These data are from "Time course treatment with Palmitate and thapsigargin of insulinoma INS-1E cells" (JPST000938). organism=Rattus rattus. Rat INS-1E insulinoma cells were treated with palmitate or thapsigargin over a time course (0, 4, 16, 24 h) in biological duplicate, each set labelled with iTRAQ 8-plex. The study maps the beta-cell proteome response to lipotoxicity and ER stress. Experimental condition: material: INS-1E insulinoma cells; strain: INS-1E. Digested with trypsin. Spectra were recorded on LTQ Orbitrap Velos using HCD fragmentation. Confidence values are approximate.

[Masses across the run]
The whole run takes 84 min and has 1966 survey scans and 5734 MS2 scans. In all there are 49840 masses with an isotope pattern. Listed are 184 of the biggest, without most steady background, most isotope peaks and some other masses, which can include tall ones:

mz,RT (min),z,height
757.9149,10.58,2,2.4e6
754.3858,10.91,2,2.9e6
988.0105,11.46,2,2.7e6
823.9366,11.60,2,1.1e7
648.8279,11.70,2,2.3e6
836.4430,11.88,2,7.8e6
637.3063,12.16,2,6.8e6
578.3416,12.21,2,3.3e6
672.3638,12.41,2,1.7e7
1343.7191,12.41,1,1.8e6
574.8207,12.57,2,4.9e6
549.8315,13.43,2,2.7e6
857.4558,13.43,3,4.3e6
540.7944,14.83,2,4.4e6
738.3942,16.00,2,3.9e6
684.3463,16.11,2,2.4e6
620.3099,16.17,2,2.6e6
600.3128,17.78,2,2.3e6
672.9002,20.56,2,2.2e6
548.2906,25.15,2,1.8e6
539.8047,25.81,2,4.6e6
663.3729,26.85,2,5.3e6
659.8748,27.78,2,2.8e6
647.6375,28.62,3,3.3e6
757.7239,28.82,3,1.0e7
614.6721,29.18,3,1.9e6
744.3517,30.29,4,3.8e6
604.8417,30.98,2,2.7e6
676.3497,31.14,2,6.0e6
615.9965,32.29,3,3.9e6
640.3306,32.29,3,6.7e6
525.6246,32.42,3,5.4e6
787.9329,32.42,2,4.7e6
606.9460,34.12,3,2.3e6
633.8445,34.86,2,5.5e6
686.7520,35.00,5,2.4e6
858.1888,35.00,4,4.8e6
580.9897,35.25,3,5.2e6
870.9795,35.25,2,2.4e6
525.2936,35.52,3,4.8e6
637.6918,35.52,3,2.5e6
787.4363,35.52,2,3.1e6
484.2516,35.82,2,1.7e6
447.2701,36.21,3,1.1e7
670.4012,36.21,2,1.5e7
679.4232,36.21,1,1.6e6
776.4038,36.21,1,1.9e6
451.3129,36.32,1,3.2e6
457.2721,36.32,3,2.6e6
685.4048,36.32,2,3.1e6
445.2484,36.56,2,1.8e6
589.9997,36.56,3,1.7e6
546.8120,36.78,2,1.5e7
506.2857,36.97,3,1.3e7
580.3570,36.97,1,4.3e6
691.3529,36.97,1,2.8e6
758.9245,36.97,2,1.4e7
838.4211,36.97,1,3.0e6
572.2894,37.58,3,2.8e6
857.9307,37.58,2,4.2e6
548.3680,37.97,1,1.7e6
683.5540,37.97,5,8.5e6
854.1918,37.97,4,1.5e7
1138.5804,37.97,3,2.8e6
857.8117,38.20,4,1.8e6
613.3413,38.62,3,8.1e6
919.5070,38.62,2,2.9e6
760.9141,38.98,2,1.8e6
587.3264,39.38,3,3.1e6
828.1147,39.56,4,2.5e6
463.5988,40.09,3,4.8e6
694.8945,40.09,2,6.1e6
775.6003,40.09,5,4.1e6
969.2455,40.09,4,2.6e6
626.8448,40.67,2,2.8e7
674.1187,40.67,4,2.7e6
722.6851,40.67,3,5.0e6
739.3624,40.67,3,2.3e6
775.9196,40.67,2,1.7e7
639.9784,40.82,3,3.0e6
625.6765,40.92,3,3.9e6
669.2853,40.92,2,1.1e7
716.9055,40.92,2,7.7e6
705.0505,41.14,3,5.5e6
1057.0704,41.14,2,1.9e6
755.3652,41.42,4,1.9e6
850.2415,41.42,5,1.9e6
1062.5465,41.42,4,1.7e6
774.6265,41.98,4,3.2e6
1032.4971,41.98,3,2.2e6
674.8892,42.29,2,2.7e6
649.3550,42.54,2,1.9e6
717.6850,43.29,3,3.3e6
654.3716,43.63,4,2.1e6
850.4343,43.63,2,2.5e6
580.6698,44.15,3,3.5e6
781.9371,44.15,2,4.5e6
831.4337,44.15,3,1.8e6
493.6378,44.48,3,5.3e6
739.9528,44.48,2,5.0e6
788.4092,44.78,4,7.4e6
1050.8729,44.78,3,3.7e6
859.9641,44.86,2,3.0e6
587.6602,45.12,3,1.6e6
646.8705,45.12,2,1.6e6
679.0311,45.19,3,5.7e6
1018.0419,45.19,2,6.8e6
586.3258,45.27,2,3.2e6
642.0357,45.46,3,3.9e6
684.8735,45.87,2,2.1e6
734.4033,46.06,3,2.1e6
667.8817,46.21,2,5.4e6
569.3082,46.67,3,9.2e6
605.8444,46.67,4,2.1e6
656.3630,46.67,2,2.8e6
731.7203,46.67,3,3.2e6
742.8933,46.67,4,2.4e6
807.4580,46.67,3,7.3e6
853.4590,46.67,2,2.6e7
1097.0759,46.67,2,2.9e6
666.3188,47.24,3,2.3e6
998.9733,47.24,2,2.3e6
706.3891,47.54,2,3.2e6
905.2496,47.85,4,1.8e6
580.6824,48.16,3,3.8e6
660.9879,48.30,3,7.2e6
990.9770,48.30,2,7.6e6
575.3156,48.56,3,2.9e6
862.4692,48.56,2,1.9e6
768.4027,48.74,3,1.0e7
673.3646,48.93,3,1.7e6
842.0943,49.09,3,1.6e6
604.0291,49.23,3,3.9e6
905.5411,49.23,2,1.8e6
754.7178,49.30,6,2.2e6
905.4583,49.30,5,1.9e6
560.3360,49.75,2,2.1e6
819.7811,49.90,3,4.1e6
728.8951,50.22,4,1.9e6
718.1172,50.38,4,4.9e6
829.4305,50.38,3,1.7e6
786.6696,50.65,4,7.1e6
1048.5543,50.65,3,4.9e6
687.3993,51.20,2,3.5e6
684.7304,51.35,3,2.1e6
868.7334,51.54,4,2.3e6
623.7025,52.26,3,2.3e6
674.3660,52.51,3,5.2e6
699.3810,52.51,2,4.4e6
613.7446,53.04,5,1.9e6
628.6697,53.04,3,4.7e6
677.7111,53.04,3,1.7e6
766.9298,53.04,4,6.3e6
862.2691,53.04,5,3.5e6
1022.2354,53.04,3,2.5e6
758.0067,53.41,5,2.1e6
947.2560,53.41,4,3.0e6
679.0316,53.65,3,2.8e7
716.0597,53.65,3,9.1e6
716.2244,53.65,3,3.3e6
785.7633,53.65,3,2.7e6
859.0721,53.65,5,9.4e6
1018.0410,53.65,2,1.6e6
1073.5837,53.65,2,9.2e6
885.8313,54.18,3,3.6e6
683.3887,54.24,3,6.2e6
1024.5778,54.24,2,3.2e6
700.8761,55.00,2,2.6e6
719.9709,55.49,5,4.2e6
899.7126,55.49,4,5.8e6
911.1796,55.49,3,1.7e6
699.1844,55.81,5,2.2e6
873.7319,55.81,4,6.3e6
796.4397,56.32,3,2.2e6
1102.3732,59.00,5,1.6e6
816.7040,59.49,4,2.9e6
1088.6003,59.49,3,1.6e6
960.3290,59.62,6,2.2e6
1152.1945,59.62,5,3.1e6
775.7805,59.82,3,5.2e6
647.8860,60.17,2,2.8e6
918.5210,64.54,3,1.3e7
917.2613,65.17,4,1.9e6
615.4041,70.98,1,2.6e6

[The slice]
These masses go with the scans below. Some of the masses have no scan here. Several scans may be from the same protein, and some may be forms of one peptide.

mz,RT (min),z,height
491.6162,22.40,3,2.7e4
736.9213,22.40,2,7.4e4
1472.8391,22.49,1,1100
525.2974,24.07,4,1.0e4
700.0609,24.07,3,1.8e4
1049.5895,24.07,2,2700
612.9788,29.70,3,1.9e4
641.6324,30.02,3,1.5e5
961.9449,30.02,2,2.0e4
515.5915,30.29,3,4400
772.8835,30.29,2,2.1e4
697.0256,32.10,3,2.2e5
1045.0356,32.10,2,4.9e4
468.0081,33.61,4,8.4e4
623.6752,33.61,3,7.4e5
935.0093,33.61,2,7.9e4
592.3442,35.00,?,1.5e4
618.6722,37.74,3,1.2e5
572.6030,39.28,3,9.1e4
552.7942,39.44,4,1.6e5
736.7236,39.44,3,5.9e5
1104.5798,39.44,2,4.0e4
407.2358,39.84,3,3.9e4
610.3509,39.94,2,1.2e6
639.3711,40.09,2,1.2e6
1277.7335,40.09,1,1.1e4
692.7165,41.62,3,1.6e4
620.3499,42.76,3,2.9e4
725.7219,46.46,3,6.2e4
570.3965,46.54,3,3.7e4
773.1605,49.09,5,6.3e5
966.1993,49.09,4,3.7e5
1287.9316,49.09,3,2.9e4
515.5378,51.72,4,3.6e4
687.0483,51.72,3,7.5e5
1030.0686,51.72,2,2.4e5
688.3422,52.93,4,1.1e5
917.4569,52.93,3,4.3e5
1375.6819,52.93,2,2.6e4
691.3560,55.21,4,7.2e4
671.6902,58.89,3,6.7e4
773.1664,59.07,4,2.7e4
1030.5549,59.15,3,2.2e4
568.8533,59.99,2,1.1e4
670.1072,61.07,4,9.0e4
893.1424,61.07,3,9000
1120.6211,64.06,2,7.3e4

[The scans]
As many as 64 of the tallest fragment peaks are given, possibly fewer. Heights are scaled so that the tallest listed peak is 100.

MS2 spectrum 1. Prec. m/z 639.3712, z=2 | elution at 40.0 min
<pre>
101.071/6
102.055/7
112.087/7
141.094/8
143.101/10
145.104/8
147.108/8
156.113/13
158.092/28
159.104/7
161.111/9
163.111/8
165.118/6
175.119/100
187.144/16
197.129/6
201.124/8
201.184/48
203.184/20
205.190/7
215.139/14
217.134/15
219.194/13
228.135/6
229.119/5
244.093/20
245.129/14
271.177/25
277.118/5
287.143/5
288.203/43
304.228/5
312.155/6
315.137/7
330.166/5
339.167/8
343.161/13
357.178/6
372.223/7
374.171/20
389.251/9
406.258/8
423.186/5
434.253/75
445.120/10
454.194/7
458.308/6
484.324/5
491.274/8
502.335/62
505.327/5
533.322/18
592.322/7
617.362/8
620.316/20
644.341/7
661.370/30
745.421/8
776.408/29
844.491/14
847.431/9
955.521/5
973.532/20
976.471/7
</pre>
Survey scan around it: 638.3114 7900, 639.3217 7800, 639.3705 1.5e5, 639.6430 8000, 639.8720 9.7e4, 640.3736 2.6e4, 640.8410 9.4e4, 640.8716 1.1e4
Marked peaks: imm(Q) (101.07) | imm(E) (102.06) | imm(R-17) (112.09) | y1-17 (158.09) | y1 (175.12) | internal-LT-28 (187.14) | internal-LT-18 (197.13) | internal-DL-28 (201.12) | internal-LT (215.14) | internal-VQ (228.14) | internal-DL (229.12) | internal-QD (244.09) | y2-17 (271.18) | y2 (288.20) | internal-DLT-18 (312.16) | internal-DLT (330.17) | internal-VQD (343.16) | internal-QDL (357.18) | y3-17 (372.22) | y3 (389.25) | a1 (406.26) | b1 (434.25) | y4-18 (484.32) | y4 (502.34) | a2 (505.33) | b2 (533.32) | y5 (617.36) | y6 (745.42) | b4 (776.41) | y7 (844.49)
ID: (+304.21)-EVQDLTLR - 0.99
Protein: GrpE protein homolog (Grpel2, A0ABK0LM34, Rattus norvegicus)

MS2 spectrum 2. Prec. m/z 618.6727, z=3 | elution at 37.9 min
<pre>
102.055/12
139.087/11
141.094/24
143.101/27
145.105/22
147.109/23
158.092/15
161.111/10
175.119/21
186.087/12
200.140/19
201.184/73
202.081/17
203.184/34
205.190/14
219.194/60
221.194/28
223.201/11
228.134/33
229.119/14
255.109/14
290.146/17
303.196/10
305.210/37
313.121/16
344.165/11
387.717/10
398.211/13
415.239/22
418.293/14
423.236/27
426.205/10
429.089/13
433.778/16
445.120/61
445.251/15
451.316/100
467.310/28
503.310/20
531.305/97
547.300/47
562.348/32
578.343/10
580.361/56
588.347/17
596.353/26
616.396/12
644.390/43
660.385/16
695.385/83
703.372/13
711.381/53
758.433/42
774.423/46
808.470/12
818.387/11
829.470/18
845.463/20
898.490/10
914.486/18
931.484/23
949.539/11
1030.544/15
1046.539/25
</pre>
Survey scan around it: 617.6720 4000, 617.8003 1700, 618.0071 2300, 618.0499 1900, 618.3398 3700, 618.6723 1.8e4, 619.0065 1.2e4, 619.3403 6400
Marked peaks: none made
ID: unassigned

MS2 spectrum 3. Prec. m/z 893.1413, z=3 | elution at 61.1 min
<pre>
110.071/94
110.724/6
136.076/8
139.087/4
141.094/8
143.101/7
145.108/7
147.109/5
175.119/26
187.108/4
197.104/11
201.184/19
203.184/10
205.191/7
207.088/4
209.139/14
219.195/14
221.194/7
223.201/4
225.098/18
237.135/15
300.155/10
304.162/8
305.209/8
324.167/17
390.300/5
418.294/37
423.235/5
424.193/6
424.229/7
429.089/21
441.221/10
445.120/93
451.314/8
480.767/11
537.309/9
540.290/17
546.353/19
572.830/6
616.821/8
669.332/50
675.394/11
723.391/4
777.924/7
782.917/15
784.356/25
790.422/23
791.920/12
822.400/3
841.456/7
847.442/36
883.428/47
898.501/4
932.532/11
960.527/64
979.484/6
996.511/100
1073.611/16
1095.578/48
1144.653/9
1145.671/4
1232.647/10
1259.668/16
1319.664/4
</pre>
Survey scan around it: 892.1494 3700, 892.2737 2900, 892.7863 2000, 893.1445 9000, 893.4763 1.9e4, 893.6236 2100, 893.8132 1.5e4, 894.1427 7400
Marked peaks: imm(H) (110.07) | y1 (175.12) | internal-VS (187.11) | internal-SH-28 (197.10) | internal-SH-18 (207.09) | internal-HV-28 (209.14) | internal-SH (225.10) | internal-HV (237.14) | internal-LAD (300.16) | y2 (304.16) | cleaved tag (305.21) | internal-VSH (324.17) | a1 (390.30) | b1 (418.29) | internal-VSHV (423.24) | y3-17 (424.19) | y3 (441.22) | y4 (540.29) | b2 (546.35) | y10^2+ (616.82) | y5 (669.33) | b3 (675.39) | b12-18^2+ (782.92) | y6 (784.36) | b4 (790.42) | b12^2+ (791.92) | b13^2+ (841.46) | b5 (847.44) | y7 (883.43) | a6 (932.53) | b6 (960.53) | y8-17 (979.48) | y8 (996.51) | b7 (1073.61) | y9 (1095.58) | b8 (1144.65) | b8 isotope (1145.67) | y10 (1232.65) | b9 (1259.67) | y11 (1319.66)
ID: (+304.21)-LQEDGLLADVSHVIVDEVHER - 0.99
Protein: ATP-dependent RNA helicase DHX29 (Dhx29, D3ZHW0, Rattus norvegicus)

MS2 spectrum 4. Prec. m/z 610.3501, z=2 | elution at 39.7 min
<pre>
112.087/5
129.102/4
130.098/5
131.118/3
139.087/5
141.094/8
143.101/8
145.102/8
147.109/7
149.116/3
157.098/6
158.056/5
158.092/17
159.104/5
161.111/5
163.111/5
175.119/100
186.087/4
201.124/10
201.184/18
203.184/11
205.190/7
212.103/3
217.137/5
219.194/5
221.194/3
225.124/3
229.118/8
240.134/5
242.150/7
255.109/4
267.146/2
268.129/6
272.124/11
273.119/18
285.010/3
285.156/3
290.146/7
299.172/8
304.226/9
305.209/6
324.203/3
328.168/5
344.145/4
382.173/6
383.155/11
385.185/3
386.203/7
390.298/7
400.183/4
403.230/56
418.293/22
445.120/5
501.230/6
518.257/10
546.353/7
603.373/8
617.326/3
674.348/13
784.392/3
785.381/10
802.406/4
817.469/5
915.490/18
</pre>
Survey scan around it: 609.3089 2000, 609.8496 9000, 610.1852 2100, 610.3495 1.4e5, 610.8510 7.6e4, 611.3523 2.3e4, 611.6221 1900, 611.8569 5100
Marked peaks: imm(R-17) (112.09) | internal-GV-28 (129.10) | internal-GV (157.10) | y1-17 (158.09) | y1 (175.12) | internal-QG (186.09) | internal-DL-28 (201.12) | internal-DL (229.12) | internal-GVD (272.12) | y2-17 (273.12) | internal-QGV (285.16) | y2 (290.15) | cleaved tag (305.21) | internal-DLD (344.15) | y3-17 (386.20) | a1 (390.30) | internal-QGVD (400.18) | y3 (403.23) | b1 (418.29) | y4-17 (501.23) | y4 (518.26) | b2 (546.35) | b3 (603.37) | y5 (617.33) | y6 (674.35) | y7-18 (784.39) | y7-17 (785.38) | y7 (802.41) | b5 (817.47)
ID: (+304.21)-LQGVDLDR - 0.99
Protein: DNA repair protein RAD50 (Rad50, Q9JIL8, Rattus norvegicus)

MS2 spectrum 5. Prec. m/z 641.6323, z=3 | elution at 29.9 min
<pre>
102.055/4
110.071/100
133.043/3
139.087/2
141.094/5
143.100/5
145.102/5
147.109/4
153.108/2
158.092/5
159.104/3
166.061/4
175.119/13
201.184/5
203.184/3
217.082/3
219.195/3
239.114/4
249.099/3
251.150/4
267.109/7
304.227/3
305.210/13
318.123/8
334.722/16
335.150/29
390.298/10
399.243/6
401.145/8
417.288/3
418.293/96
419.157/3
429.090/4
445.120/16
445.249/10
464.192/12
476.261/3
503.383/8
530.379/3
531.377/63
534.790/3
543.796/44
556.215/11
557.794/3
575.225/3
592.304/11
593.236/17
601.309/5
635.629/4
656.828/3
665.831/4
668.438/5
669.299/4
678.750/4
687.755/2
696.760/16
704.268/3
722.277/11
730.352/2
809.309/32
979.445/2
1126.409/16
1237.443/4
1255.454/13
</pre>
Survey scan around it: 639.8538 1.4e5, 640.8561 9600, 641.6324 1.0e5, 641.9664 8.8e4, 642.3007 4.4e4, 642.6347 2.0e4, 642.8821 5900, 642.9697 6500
Marked peaks: imm(E) (102.06) | imm(H) (110.07) | imm(C(cam)) (133.04) | y1-17 (158.09) | y1 (175.12) | internal-SE (217.08) | internal-HE-28 (239.11) | internal-HE-18 (249.10) | internal-IH (251.15) | internal-HE (267.11) | cleaved tag (305.21) | y2-17 (318.12) | b3^2+ (334.72) | y2 (335.15) | a1 (390.30) | b4^2+ (399.24) | b1 (418.29) | y10^3+ (419.16) | y3 (464.19) | b6^2+ (476.26) | a2 (503.38) | b2 (531.38) | b7^2+ (557.79) | y4-18 (575.23) | b8-18^2+ (592.30) | y4 (593.24) | b8^2+ (601.31) | precursor-18^3+ (635.63) | b9-18^2+ (656.83) | b9^2+ (665.83) | b3 (668.44) | y11-18^2+ (687.76) | y11^2+ (696.76) | y5-18 (704.27) | y5 (722.28) | b10^2+ (730.35) | y6 (809.31) | y9 (1126.41) | y10-18 (1237.44) | y10 (1255.45)
ID: (+304.21)-IIHED(-18.01)GYSEEEC(+57.02)R - 0.85
Protein: Guanine nucleotide-binding protein G(i) subunit alpha-2 (Gnai2, P04897, Rattus norvegicus)

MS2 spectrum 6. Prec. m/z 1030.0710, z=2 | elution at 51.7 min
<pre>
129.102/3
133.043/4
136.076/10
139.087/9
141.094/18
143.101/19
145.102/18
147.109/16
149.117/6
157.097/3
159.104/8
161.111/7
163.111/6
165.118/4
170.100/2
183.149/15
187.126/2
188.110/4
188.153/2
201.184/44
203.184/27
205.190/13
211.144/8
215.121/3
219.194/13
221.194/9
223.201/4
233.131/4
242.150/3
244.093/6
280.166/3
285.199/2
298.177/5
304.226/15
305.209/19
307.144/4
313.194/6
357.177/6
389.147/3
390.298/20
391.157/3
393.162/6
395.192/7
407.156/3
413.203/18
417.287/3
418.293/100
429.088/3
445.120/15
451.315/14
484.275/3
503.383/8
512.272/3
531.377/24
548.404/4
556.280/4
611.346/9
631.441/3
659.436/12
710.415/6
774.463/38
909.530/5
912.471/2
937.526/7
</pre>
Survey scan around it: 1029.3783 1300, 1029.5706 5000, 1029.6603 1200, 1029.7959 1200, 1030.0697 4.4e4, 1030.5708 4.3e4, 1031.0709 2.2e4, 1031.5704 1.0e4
Marked peaks: imm(C(cam)) (133.04) | imm(Y) (136.08) | internal-PIS-18 (280.17) | internal-PIS (298.18) | cleaved tag (305.21) | internal-LQD (357.18) | a1 (390.30) | internal-QDY (407.16) | internal-PISD (413.20) | b1 (418.29) | y1 (451.32) | a2 (503.38) | internal-PISDV (512.27) | b2 (531.38) | y2 (611.35) | a3 (631.44) | b3 (659.44) | y3 (710.42) | b4 (774.46) | a5 (909.53) | y5 (912.47) | b5 (937.53)
ID: (+304.21)-LLQDYPISDVC(+57.02)K(+304.21) - 0.99
Protein: TBC1 domain family, member 13 (Tbc1d13, A0ABK0LAM5, Rattus norvegicus)

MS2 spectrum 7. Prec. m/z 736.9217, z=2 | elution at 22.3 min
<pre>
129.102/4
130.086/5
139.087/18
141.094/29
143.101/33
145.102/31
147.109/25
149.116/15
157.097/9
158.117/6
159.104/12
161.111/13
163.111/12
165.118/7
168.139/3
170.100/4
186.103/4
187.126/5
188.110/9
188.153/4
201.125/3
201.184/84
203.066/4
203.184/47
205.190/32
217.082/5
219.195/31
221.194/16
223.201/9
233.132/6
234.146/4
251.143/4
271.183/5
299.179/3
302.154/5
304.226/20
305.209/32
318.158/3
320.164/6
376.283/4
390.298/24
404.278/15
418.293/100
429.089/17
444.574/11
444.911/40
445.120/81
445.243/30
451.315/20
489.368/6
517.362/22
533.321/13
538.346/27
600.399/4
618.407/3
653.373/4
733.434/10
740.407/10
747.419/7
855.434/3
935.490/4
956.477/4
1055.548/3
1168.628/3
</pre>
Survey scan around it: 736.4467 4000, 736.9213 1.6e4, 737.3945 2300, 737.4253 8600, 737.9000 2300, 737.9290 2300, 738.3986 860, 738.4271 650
Marked peaks: cleaved tag (305.21) | a1 (390.30) | b1 (418.29) | y1 (451.32) | a2 (489.37) | b2 (517.36) | y2 (538.35) | b3-18 (600.40) | b3 (618.41) | y3 (653.37) | b4 (733.43) | y4 (740.41) | y5 (855.43) | b6 (935.49) | y6 (956.48) | y7 (1055.55)
ID: (+304.21)-IVTDSDSK(+304.21) - 0.99
Protein: STE20-like serine/threonine-protein kinase (Slk, O08815, Rattus norvegicus)

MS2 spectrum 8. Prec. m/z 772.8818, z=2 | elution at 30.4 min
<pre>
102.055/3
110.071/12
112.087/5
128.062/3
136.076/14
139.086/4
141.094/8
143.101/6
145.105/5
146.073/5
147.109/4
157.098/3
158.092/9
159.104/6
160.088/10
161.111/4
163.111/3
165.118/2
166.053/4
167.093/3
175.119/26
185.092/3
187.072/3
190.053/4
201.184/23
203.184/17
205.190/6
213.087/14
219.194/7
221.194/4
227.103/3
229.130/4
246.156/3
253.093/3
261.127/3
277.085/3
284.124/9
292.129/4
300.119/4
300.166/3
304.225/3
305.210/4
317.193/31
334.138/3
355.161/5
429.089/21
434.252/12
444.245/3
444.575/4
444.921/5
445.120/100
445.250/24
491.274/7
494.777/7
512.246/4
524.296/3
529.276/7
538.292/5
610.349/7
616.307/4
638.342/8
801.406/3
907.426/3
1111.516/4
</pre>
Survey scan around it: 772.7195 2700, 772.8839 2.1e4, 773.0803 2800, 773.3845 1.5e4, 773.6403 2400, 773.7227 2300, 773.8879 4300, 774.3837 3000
Marked peaks: imm(E) (102.06) | imm(R-17) (112.09) | imm(Y) (136.08) | y1-17 (158.09) | y1 (175.12) | y2-17 (229.13) | y2 (246.16) | internal-PDA (284.12) | internal-SPD (300.12) | y3-17 (300.17) | cleaved tag (305.21) | y3 (317.19) | internal-PDAA (355.16) | b1 (434.25) | b2 (491.27) | y5-17 (512.25) | y5 (529.28) | a3 (610.35) | y6 (616.31) | b3 (638.34) | b4 (801.41) | y8 (907.43) | y10 (1111.52)
ID: (+304.21)-EGFYQSPDAAR - 0.99
Protein: Multiple epidermal growth factor-like domains protein 9 (Megf9, A6J807, Rattus norvegicus)

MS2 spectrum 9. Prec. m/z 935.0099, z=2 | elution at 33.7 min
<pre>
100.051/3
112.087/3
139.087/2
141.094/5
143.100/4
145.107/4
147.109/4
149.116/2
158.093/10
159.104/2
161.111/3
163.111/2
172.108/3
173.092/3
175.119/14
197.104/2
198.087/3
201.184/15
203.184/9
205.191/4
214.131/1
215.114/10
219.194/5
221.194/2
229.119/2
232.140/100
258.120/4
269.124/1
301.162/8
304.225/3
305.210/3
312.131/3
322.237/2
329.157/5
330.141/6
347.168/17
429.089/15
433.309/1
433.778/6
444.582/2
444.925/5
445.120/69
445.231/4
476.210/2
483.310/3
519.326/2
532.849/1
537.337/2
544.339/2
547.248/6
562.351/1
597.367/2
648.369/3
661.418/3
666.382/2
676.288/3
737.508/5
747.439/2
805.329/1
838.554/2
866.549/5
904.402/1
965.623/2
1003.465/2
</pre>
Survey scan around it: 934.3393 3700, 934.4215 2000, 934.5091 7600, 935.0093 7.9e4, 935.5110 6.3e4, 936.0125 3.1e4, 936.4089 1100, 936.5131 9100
Marked peaks: imm(R-17) (112.09) | y1-17 (158.09) | y1 (175.12) | y2-18 (214.13) | y2-17 (215.11) | internal-EV (229.12) | y2 (232.14) | cleaved tag (305.21) | y3-18 (329.16) | y3-17 (330.14) | y3 (347.17) | y4 (476.21) | y5 (547.25) | b5^2+ (597.37) | y6 (676.29) | b1 (737.51) | y7 (805.33) | a2 (838.55) | b2 (866.55) | y8 (904.40) | b3 (965.62) | y9 (1003.47)
ID: (+304.21)-K(+304.21)EVVEEAEN(+0.98)GR - 0.99
Protein: Prothymosin alpha (Ptma, P06302, Rattus norvegicus)

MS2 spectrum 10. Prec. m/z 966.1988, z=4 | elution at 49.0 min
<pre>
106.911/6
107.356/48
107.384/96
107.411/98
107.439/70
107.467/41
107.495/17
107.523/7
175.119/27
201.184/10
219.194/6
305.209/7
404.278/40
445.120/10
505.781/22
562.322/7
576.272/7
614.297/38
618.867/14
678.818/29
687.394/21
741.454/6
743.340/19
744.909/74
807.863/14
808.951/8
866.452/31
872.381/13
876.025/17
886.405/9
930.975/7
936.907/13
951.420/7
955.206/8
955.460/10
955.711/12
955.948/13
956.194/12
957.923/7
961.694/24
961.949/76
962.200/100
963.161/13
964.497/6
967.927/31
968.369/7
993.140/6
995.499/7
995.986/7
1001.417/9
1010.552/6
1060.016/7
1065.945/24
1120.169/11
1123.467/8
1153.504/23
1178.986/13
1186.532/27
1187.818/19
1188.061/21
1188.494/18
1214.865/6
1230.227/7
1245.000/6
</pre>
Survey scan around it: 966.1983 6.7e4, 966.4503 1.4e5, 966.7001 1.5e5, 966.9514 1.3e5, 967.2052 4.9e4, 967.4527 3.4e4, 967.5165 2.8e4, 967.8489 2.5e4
Marked peaks: y1 (175.12) | cleaved tag (305.21) | b1 (404.28) | b6^2+ (505.78) | b7^2+ (562.32) | y6 (576.27) | y11^2+ (614.30) | b8^2+ (618.87) | y12^2+ (678.82) | b9^2+ (687.39) | y13^2+ (743.34) | b10^2+ (744.91) | y14^2+ (807.86) | b12^2+ (866.45) | y15^2+ (872.38) | y22^3+ (876.03) | y8 (886.41) | b13^2+ (930.98) | y16^2+ (936.91) | y24^3+ (951.42) | precursor-18^4+ (961.69) | precursor-17^4+ (961.95) | precursor-17^4+ isotope (962.20) | b14^2+ (995.50) | b14^2+ isotope (995.99) | y17^2+ (1001.42) | b6 (1010.55) | b15^2+ (1060.02) | y18^2+ (1065.95) | y19^2+ (1123.47) | y29^3+ (1153.50) | y20-17^2+ (1178.99) | y21^2+ (1245.00)
ID: (+304.21)-VTSFRDLIHDQDEEEEEEEGQRFYAGGSER - 0.99
Protein: NSFL1 cofactor p47 (Nsfl1c, O35987, Rattus norvegicus)

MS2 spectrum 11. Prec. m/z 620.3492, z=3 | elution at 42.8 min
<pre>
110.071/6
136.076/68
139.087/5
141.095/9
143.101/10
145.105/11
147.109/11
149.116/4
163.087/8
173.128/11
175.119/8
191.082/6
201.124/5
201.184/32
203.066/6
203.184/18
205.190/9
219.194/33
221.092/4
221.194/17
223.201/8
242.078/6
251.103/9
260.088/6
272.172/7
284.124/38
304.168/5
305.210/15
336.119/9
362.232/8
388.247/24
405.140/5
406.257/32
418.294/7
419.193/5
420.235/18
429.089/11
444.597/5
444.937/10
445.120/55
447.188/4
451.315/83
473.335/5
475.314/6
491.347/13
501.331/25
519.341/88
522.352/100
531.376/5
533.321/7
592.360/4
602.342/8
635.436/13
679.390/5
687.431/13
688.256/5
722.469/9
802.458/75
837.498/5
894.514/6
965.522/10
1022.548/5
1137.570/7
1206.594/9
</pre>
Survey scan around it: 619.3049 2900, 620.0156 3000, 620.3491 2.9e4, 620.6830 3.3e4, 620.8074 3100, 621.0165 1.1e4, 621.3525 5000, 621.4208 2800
Marked peaks: imm(Y) (136.08) | internal-SL-28 (173.13) | internal-SL (201.12) | internal-DS (203.07) | internal-YG (221.09) | internal-GDS-18 (242.08) | internal-GDS (260.09) | internal-PAD (284.12) | cleaved tag (305.21) | internal-DYG (336.12) | b1 (406.26) | internal-PADY (447.19) | y1 (451.32) | a2 (491.35) | b2-18 (501.33) | b2 (519.34) | y2 (522.35) | y3 (635.44) | b4 (687.43) | y4 (722.47) | b5 (802.46) | y5 (837.50) | y6 (894.51) | b6 (965.52) | b7 (1022.55) | b8 (1137.57) | b9-18 (1206.59)
ID: (+304.21)-TLPADYGDSLAK(+304.21) - 0.99
Protein: Upstream-binding protein 1 (Ubp1, A0A8I6GFC7, Rattus norvegicus)

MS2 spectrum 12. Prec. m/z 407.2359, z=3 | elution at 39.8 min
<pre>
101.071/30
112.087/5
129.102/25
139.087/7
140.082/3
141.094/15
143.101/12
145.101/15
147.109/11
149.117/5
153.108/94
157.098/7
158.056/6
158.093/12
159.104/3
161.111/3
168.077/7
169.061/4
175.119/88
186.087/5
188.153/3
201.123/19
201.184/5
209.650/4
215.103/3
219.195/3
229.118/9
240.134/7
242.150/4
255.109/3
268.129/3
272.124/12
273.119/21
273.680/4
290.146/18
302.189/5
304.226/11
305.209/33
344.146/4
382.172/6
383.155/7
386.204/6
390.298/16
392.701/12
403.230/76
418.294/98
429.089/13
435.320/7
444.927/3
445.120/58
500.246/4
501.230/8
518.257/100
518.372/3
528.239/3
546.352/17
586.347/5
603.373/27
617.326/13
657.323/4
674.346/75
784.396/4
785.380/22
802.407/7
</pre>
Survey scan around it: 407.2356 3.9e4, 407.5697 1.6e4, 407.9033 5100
Same neutral mass as scan 4, in a different charge state and at about the same time. Shared peaks include that scan's b3, y1, y2, y3, y4, y5, y6 and y7.
Marked peaks: imm(Q) (101.07) | imm(R-17) (112.09) | internal-GV-28 (129.10) | internal-GV (157.10) | y1-17 (158.09) | y1 (175.12) | internal-QG (186.09) | internal-DL-28 (201.12) | internal-VD (215.10) | internal-DL (229.12) | internal-GVD (272.12) | y2-17 (273.12) | y2 (290.15) | cleaved tag (305.21) | internal-DLD (344.15) | y3-17 (386.20) | a1 (390.30) | y7-18^2+ (392.70) | y3 (403.23) | b1 (418.29) | y4-18 (500.25) | y4-17 (501.23) | y4 (518.26) | b2 (546.35) | b3-17 (586.35) | b3 (603.37) | y5 (617.33) | y6-17 (657.32) | y6 (674.35) | y7-18 (784.40) | y7-17 (785.38) | y7 (802.41)
ID: (+304.21)-LQGVDLDR - 0.99
Protein: DNA repair protein RAD50 (Rad50, Q9JIL8, Rattus norvegicus)

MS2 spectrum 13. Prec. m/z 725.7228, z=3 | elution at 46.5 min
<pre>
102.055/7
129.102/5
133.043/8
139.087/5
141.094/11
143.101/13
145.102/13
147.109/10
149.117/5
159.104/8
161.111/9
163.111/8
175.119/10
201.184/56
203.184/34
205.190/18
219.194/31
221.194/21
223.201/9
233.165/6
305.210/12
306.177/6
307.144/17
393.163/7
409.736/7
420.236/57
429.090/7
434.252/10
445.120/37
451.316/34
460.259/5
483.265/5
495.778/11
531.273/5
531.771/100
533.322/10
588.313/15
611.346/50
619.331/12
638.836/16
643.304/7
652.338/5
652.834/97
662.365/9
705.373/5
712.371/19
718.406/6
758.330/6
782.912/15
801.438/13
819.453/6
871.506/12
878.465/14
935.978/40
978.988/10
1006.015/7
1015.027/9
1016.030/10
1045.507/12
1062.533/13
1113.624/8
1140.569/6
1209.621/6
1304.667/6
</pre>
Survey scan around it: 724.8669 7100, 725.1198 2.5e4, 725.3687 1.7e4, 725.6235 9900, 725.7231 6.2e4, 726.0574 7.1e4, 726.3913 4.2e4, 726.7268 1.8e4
Marked peaks: imm(E) (102.06) | imm(C(cam)) (133.04) | cleaved tag (305.21) | y2^2+ (306.18) | b4^2+ (409.74) | b1 (420.24) | y1 (451.32) | b6^2+ (531.77) | b2 (533.32) | b7^2+ (588.31) | y2 (611.35) | b8^2+ (652.83) | b3 (662.37) | b10^2+ (782.91) | b4-17 (801.44) | y4 (871.51) | y11^2+ (878.47) | b6-17 (1045.51) | b6 (1062.53) | y6 (1113.62) | b8 (1304.67)
ID: (+304.21)-DIEREDIEFIC(+57.02)K(+304.21) - 0.99
Protein: T-complex protein 1 subunit delta (Cct4, Q7TPB1, Rattus norvegicus)

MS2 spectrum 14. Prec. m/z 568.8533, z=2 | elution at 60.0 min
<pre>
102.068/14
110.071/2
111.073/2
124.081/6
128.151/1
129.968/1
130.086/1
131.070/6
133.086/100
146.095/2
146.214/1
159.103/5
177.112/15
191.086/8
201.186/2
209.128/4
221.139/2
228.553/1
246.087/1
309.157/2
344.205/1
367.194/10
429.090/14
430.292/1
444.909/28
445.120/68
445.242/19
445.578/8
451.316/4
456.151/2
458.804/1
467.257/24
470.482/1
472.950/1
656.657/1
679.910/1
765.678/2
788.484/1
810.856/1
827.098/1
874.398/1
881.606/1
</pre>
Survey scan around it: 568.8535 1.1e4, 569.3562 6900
Marked peaks: none made
ID: none found

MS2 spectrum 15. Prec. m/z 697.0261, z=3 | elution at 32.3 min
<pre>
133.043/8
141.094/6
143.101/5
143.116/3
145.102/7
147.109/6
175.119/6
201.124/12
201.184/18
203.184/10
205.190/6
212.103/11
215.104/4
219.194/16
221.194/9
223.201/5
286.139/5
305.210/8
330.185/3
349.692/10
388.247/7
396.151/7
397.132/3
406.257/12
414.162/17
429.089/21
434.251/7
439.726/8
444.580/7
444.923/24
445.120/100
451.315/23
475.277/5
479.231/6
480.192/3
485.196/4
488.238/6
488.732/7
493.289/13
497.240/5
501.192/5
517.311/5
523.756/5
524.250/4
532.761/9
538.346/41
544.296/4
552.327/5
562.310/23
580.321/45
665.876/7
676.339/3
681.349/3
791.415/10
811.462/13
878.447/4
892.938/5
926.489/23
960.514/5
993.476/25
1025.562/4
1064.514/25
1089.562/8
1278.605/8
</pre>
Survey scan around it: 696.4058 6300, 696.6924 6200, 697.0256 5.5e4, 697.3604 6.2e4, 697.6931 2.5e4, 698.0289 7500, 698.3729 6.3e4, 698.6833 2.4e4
Marked peaks: imm(C(cam)) (133.04) | internal-PN (212.10) | internal-VD (215.10) | internal-DAV (286.14) | cleaved tag (305.21) | y3^2+ (349.69) | b1 (406.26) | internal-PNSD (414.16) | y1 (451.32) | b2-18 (475.28) | internal-PNSDA (485.20) | b2 (493.29) | y2 (538.35) | a3 (552.33) | b3-18 (562.31) | b3 (580.32) | y3-17 (681.35) | b5 (791.42) | y4 (811.46) | b6 (878.45) | y5 (926.49) | b7 (993.48) | y6 (1025.56) | b8 (1064.51) | b10 (1278.61)
ID: (+304.21)-TSSPNSDAVDIC(+57.02)SK(+304.21) - 0.99
Protein: HEAT repeat-containing protein 3 (Heatr3, D3ZV81, Rattus norvegicus)

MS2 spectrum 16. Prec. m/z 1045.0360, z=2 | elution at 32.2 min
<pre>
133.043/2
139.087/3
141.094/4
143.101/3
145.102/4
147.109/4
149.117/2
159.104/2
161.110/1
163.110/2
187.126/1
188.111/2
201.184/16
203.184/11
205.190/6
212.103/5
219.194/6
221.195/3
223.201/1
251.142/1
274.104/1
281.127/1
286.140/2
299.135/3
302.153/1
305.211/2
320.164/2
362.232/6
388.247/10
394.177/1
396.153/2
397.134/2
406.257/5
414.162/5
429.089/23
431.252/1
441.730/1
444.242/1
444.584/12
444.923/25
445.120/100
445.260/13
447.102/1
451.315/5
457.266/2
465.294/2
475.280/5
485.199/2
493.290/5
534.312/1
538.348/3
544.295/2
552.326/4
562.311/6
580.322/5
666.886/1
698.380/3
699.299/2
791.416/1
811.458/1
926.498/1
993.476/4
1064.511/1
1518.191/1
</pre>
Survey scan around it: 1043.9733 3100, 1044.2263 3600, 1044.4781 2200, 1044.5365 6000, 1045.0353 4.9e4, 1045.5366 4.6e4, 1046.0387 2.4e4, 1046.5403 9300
Same neutral mass as scan 15, at another charge and at about the same time. Shared peaks include scan 15's b2, b3, b5, b7, b8, y1, y2 and y4.
Marked peaks: imm(C(cam)) (133.04) | cleaved tag (305.21) | b1 (406.26) | y1 (451.32) | a2 (465.29) | b2-18 (475.28) | b2 (493.29) | y2 (538.35) | a3 (552.33) | b3-18 (562.31) | b3 (580.32) | y3 (698.38) | b5 (791.42) | y4 (811.46) | b7 (993.48) | b8 (1064.51)
ID: (+304.21)-TSSPNSDAVDIC(+57.02)SK(+304.21) - 0.90
Protein: HEAT repeat-containing protein 3 (Heatr3, D3ZV81, Rattus norvegicus)

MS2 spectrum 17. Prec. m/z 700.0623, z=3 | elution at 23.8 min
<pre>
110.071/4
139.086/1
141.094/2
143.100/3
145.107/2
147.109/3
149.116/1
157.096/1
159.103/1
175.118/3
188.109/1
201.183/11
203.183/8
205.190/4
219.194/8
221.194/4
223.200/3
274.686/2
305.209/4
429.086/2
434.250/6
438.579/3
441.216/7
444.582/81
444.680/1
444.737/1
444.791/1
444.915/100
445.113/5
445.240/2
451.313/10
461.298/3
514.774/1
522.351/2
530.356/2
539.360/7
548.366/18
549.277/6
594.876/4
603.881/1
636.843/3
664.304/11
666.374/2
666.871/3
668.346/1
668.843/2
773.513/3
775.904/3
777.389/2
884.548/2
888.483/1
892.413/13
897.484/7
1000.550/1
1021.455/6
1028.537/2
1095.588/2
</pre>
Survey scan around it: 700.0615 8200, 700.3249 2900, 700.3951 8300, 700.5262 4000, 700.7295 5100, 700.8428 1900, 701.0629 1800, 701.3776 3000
Marked peaks: y2^2+ (274.69) | cleaved tag (305.21) | b1 (434.25) | y1 (451.31) | y2-18 (530.36) | y4^2+ (539.36) | y2 (548.37) | b2 (549.28) | y5-18^2+ (594.88) | y5^2+ (603.88) | b3 (664.30) | b8^2+ (775.90) | b4 (777.39) | b5 (892.41) | b6 (1021.46)
ID: (+304.21)-EDDIDEPK(+304.21)PK(+304.21) - 0.99
Protein: Cell division cycle and apoptosis regulator protein 1 (Ccar1, D4A2P1, Rattus norvegicus)

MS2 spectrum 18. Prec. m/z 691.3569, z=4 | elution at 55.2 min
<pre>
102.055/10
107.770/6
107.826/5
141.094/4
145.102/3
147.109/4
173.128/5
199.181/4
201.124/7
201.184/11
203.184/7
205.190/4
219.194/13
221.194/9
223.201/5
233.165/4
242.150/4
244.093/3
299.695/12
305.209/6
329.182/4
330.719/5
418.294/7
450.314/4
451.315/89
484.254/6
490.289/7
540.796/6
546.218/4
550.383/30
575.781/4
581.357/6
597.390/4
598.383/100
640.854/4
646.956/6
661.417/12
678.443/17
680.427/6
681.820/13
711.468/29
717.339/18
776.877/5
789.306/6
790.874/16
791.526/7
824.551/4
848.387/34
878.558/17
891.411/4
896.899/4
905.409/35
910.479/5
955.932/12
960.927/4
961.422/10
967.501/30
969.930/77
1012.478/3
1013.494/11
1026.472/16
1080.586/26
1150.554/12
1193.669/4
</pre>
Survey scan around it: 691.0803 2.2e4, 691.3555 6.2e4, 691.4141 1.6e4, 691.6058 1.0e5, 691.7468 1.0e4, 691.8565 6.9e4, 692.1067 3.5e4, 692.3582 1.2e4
Marked peaks: imm(E) (102.06) | internal-NE (244.09) | y2^2+ (299.70) | cleaved tag (305.21) | y1 (451.32) | b2 (490.29) | internal-PDAFD (546.22) | b7^2+ (575.78) | y2-17 (581.36) | y2 (598.38) | b9^2+ (681.82) | y3 (711.47) | b10^2+ (717.34) | b11^2+ (790.87) | y4 (824.55) | b12^2+ (848.39) | b13-17^2+ (896.90) | b13^2+ (905.41) | b14-18^2+ (960.93) | b14-17^2+ (961.42) | b14^2+ (969.93) | b6 (1013.49) | b15^2+ (1026.47) | b7 (1150.55)
ID: (+304.21)-GQFNFDHPDAFDNELIFK(+304.21) - 0.99
Protein: Uridine-cytidine kinase 2 (Uck2, Q9QYG8, Rattus norvegicus)

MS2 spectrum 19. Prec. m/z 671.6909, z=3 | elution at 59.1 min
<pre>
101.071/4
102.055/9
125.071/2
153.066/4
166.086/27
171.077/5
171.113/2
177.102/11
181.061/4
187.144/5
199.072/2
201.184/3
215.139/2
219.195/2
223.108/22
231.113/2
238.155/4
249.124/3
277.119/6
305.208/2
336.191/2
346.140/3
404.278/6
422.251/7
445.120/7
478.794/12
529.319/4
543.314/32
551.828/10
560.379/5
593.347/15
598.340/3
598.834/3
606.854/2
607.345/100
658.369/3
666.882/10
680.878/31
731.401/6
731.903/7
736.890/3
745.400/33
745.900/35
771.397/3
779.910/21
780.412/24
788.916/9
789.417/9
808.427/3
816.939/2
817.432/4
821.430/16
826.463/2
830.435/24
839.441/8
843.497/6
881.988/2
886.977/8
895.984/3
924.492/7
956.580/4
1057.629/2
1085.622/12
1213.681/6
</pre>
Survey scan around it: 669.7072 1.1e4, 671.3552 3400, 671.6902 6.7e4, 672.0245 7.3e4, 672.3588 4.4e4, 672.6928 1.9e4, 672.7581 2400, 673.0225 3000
Marked peaks: imm(Q) (101.07) | imm(E) (102.06) | y1 (166.09) | internal-IG (171.11) | internal-TI-28 (187.14) | internal-TI (215.14) | y2 (223.11) | internal-FE-28 (249.12) | internal-FE (277.12) | cleaved tag (305.21) | y3 (336.19) | b1 (404.28) | b5^2+ (422.25) | b6^2+ (478.79) | b7^2+ (543.31) | b2 (560.38) | b8-18^2+ (598.34) | b8-17^2+ (598.83) | b8^2+ (607.35) | b9^2+ (680.88) | b10-17^2+ (736.89) | b10^2+ (745.40) | b10^2+ isotope (745.90) | b11-18^2+ (779.91) | b11-18^2+ isotope (780.41) | b11^2+ (788.92) | b11^2+ isotope (789.42) | b5-17 (826.46) | b12-18^2+ (830.44) | b12^2+ (839.44) | b5 (843.50) | b13-18^2+ (886.98) | b13^2+ (895.98) | b14^2+ (924.49) | b6 (956.58) | a7 (1057.63) | b7 (1085.62) | b8 (1213.68)
ID: (+304.21)-VRPGELEQFESTIGF - 0.99
Protein: Erythrocyte membrane protein band 4.1-like 2 (Epb41l2, A0A0G2K162, Rattus norvegicus)

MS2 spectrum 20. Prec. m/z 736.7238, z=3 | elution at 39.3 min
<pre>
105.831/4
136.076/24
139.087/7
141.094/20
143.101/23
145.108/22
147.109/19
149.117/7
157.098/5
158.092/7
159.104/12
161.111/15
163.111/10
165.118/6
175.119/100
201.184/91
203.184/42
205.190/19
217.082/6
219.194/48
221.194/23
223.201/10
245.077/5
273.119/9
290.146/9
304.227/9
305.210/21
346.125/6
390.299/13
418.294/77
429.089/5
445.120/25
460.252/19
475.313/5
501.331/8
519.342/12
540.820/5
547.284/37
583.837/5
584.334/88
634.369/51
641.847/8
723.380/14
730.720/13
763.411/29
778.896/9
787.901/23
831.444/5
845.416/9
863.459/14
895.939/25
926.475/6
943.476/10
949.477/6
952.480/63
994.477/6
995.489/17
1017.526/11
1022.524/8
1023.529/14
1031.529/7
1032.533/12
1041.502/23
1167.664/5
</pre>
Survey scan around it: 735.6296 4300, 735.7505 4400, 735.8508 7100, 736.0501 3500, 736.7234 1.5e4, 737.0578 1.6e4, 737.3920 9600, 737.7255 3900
Marked peaks: imm(Y) (136.08) | y1-17 (158.09) | y1 (175.12) | internal-TD (217.08) | internal-DE (245.08) | y2-17 (273.12) | y2 (290.15) | cleaved tag (305.21) | internal-TDE (346.13) | a1 (390.30) | b1 (418.29) | y4 (460.25) | b2-18 (501.33) | b2 (519.34) | y7^2+ (540.82) | y5 (547.28) | y8^2+ (584.33) | b3 (634.37) | y9^2+ (641.85) | y10^2+ (723.38) | precursor-18^3+ (730.72) | b4 (763.41) | y11-18^2+ (778.90) | y11^2+ (787.90) | b9^2+ (831.44) | y12^2+ (845.42) | y13^2+ (895.94) | b5 (926.48) | b13^2+ (1017.53) | b6 (1041.50) | y8 (1167.66)
ID: (+304.21)-LTDEYDSTK(+304.21)SGLDR - 0.99
Protein: Secretogranin-3 (Scg3, P47868, Rattus norvegicus)

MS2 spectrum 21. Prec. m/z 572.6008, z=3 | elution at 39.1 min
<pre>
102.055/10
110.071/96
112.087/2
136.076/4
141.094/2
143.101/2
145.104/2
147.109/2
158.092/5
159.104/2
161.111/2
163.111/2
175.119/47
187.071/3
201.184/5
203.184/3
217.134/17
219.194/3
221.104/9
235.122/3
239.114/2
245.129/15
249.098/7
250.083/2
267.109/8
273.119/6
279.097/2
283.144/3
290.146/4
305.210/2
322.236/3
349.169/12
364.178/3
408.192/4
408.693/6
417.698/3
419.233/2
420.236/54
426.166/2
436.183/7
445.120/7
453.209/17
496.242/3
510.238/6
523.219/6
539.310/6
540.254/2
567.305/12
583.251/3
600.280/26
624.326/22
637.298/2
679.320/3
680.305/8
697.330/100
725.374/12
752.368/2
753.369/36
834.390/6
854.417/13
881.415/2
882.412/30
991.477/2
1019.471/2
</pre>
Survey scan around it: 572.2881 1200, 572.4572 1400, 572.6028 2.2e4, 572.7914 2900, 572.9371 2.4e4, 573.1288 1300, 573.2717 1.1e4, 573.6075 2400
Marked peaks: imm(E) (102.06) | imm(H) (110.07) | imm(R-17) (112.09) | imm(Y) (136.08) | y1-17 (158.09) | y1 (175.12) | internal-GE (187.07) | internal-PF-28 (217.13) | internal-HP (235.12) | internal-EH-28 (239.11) | internal-PF (245.13) | internal-EH-18 (249.10) | internal-EH (267.11) | y2-17 (273.12) | internal-YD (279.10) | y2 (290.15) | cleaved tag (305.21) | y5^2+ (349.17) | internal-PFY (408.19) | y6-18^2+ (408.69) | y6^2+ (417.70) | b1 (420.24) | internal-FYD (426.17) | y3-17 (436.18) | y3 (453.21) | b6^2+ (510.24) | internal-PFYD (523.22) | a2 (539.31) | b2 (567.31) | y4-17 (583.25) | y4 (600.28) | b3 (624.33) | y5-18 (679.32) | y5-17 (680.31) | y5 (697.33) | a4 (725.37) | b4 (753.37) | y6 (834.39) | a5 (854.42) | b5 (882.41) | a6 (991.48) | b6 (1019.47)
ID: (+304.21)-DFGEEHPFYDR - 0.99
Protein: U3 small nucleolar RNA-associated protein 25 homolog (Utp25, Q5M9G7, Rattus norvegicus)

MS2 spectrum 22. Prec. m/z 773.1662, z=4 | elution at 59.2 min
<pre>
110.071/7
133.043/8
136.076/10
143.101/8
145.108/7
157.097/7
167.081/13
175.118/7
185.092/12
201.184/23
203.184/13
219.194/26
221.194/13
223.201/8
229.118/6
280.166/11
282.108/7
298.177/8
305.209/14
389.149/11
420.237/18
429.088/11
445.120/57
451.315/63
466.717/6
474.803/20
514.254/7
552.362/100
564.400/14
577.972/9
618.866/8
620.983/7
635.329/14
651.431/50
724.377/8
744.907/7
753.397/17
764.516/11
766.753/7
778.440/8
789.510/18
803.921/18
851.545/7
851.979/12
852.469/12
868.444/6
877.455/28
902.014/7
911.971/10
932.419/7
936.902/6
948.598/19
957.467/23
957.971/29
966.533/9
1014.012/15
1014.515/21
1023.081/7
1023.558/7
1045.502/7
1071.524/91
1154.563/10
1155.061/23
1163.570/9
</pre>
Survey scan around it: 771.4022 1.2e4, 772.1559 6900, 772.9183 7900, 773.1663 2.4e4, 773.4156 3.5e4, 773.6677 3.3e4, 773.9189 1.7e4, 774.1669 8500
Marked peaks: imm(C(cam)) (133.04) | internal-PS-28 (157.10) | internal-PS-18 (167.08) | internal-PS (185.09) | internal-VE (229.12) | internal-PSL-18 (280.17) | internal-PSL (298.18) | cleaved tag (305.21) | internal-C(+57.02)LD (389.15) | b1 (420.24) | y1 (451.32) | y6^2+ (474.80) | y2 (552.36) | b3 (635.33) | y3 (651.43) | b10^2+ (753.40) | y4 (764.52) | b11^2+ (803.92) | y5 (851.55) | b12-18^2+ (868.44) | b12^2+ (877.46) | y6 (948.60) | b13^2+ (957.47) | b13^2+ isotope (957.97) | b14^2+ (1014.01) | b14^2+ isotope (1014.52) | b15^2+ (1071.52) | b17-18^2+ (1154.56) | b17-17^2+ (1155.06) | b17^2+ (1163.57)
ID: (+304.21)-DNTPLVERFETFC(+57.02)LDPSLVTK(+304.21) - 0.99
Protein: Signal recognition particle subunit SRP68 (Srp68, A0A8I6G2B2, Rattus norvegicus)

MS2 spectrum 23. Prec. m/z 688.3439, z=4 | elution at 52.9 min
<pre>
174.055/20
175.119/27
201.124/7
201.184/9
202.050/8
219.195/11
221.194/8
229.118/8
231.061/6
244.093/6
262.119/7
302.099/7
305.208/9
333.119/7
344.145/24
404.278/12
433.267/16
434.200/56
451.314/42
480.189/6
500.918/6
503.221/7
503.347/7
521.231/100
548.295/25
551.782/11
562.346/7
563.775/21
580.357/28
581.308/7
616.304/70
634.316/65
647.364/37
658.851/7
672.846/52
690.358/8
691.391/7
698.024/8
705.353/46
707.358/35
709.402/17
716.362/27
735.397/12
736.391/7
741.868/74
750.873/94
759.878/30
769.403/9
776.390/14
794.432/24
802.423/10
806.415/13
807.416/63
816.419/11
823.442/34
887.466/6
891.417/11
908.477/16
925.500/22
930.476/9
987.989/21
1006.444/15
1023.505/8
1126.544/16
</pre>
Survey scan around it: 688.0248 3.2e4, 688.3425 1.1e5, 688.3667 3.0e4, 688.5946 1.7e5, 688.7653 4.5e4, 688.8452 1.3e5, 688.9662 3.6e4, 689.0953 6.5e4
Marked peaks: y1 (175.12) | internal-LS (201.12) | internal-LD (229.12) | internal-DD (231.06) | internal-DDA (302.10) | cleaved tag (305.21) | internal-LDD (344.15) | b1 (404.28) | y4 (434.20) | y5-18 (503.22) | b2 (503.35) | y5 (521.23) | b7^2+ (551.78) | b8^2+ (616.30) | y6 (634.32) | b9^2+ (672.85) | y7 (705.35) | b10-18^2+ (707.36) | b10^2+ (716.36) | b11-18^2+ (750.87) | b11^2+ (759.88) | y8 (776.39) | b12-18^2+ (807.42) | b12^2+ (816.42) | b5 (887.47) | y9 (891.42) | b14^2+ (930.48) | b15^2+ (987.99) | y10 (1006.44) | b16^2+ (1023.51)
ID: (+304.21)-VVSC(+57.02)HSQELSSILDDAALSGSDR - 0.99
Protein: Condensin complex subunit 1 (Ncapd2, A6ILS7, Rattus norvegicus)

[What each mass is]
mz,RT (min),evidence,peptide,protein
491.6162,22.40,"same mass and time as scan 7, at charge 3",(+304.21)-IVTDSDSK(+304.21),Slk
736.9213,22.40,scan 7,(+304.21)-IVTDSDSK(+304.21),Slk
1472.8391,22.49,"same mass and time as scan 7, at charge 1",(+304.21)-IVTDSDSK(+304.21),Slk
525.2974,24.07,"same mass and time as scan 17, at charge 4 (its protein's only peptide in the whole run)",(+304.21)-EDDIDEPK(+304.21)PK(+304.21),Ccar1 (rests on one peptide)
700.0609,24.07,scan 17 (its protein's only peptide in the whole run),(+304.21)-EDDIDEPK(+304.21)PK(+304.21),Ccar1 (rests on one peptide)
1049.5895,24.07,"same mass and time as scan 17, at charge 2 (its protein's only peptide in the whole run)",(+304.21)-EDDIDEPK(+304.21)PK(+304.21),Ccar1 (rests on one peptide)
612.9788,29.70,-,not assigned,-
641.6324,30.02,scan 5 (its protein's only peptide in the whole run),(+304.21)-IIHED(-18.01)GYSEEEC(+57.02)R,Gnai2 (rests on one peptide)
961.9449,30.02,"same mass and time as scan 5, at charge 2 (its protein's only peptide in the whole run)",(+304.21)-IIHED(-18.01)GYSEEEC(+57.02)R,Gnai2 (rests on one peptide)
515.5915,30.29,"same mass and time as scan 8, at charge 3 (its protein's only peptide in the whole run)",(+304.21)-EGFYQSPDAAR,Megf9 (rests on one peptide)
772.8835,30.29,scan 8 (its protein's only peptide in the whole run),(+304.21)-EGFYQSPDAAR,Megf9 (rests on one peptide)
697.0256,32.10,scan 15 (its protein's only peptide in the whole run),(+304.21)-TSSPNSDAVDIC(+57.02)SK(+304.21),Heatr3 (rests on one peptide)
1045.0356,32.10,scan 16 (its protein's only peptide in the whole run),(+304.21)-TSSPNSDAVDIC(+57.02)SK(+304.21),Heatr3 (rests on one peptide)
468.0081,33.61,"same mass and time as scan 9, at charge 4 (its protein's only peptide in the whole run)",(+304.21)-K(+304.21)EVVEEAEN(+0.98)GR,Ptma (rests on one peptide)
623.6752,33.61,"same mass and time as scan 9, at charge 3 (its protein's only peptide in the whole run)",(+304.21)-K(+304.21)EVVEEAEN(+0.98)GR,Ptma (rests on one peptide)
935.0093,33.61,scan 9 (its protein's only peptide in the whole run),(+304.21)-K(+304.21)EVVEEAEN(+0.98)GR,Ptma (rests on one peptide)
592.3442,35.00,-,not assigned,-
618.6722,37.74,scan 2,not assigned,-
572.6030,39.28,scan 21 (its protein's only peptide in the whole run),(+304.21)-DFGEEHPFYDR,Utp25 (rests on one peptide)
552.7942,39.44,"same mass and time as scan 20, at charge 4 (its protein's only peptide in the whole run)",(+304.21)-LTDEYDSTK(+304.21)SGLDR,Scg3 (rests on one peptide)
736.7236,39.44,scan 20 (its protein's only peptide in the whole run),(+304.21)-LTDEYDSTK(+304.21)SGLDR,Scg3 (rests on one peptide)
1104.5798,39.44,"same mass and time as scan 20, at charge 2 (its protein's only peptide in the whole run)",(+304.21)-LTDEYDSTK(+304.21)SGLDR,Scg3 (rests on one peptide)
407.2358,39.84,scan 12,(+304.21)-LQGVDLDR,Rad50
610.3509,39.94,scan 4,(+304.21)-LQGVDLDR,Rad50
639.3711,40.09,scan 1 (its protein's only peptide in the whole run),(+304.21)-EVQDLTLR,Grpel2 (rests on one peptide)
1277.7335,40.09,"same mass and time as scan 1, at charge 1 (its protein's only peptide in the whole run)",(+304.21)-EVQDLTLR,Grpel2 (rests on one peptide)
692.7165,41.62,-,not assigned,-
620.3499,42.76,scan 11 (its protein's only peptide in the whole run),(+304.21)-TLPADYGDSLAK(+304.21),Ubp1 (rests on one peptide)
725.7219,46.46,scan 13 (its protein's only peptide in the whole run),(+304.21)-DIEREDIEFIC(+57.02)K(+304.21),Cct4 (rests on one peptide)
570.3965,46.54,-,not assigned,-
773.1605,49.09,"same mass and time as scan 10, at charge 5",(+304.21)-VTSFRDLIHDQDEEEEEEEGQRFYAGGSER,Nsfl1c
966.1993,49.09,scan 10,(+304.21)-VTSFRDLIHDQDEEEEEEEGQRFYAGGSER,Nsfl1c
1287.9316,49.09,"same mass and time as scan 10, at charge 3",(+304.21)-VTSFRDLIHDQDEEEEEEEGQRFYAGGSER,Nsfl1c
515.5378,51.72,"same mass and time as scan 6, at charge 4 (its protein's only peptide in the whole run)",(+304.21)-LLQDYPISDVC(+57.02)K(+304.21),Tbc1d13 (rests on one peptide)
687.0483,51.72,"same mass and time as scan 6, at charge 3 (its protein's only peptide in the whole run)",(+304.21)-LLQDYPISDVC(+57.02)K(+304.21),Tbc1d13 (rests on one peptide)
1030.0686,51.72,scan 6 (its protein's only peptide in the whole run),(+304.21)-LLQDYPISDVC(+57.02)K(+304.21),Tbc1d13 (rests on one peptide)
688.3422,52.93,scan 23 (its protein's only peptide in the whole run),(+304.21)-VVSC(+57.02)HSQELSSILDDAALSGSDR,Ncapd2 (rests on one peptide)
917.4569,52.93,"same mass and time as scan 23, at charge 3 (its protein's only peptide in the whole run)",(+304.21)-VVSC(+57.02)HSQELSSILDDAALSGSDR,Ncapd2 (rests on one peptide)
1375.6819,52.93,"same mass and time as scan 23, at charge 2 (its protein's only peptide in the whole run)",(+304.21)-VVSC(+57.02)HSQELSSILDDAALSGSDR,Ncapd2 (rests on one peptide)
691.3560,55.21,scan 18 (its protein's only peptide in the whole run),(+304.21)-GQFNFDHPDAFDNELIFK(+304.21),Uck2 (rests on one peptide)
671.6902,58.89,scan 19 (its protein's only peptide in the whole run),(+304.21)-VRPGELEQFESTIGF,Epb41l2 (rests on one peptide)
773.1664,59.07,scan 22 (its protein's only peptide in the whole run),(+304.21)-DNTPLVERFETFC(+57.02)LDPSLVTK(+304.21),Srp68 (rests on one peptide)
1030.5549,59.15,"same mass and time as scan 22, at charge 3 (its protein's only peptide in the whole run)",(+304.21)-DNTPLVERFETFC(+57.02)LDPSLVTK(+304.21),Srp68 (rests on one peptide)
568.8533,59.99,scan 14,not assigned,-
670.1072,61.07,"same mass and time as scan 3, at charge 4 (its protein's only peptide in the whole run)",(+304.21)-LQEDGLLADVSHVIVDEVHER,Dhx29 (rests on one peptide)
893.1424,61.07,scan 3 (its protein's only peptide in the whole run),(+304.21)-LQEDGLLADVSHVIVDEVHER,Dhx29 (rests on one peptide)
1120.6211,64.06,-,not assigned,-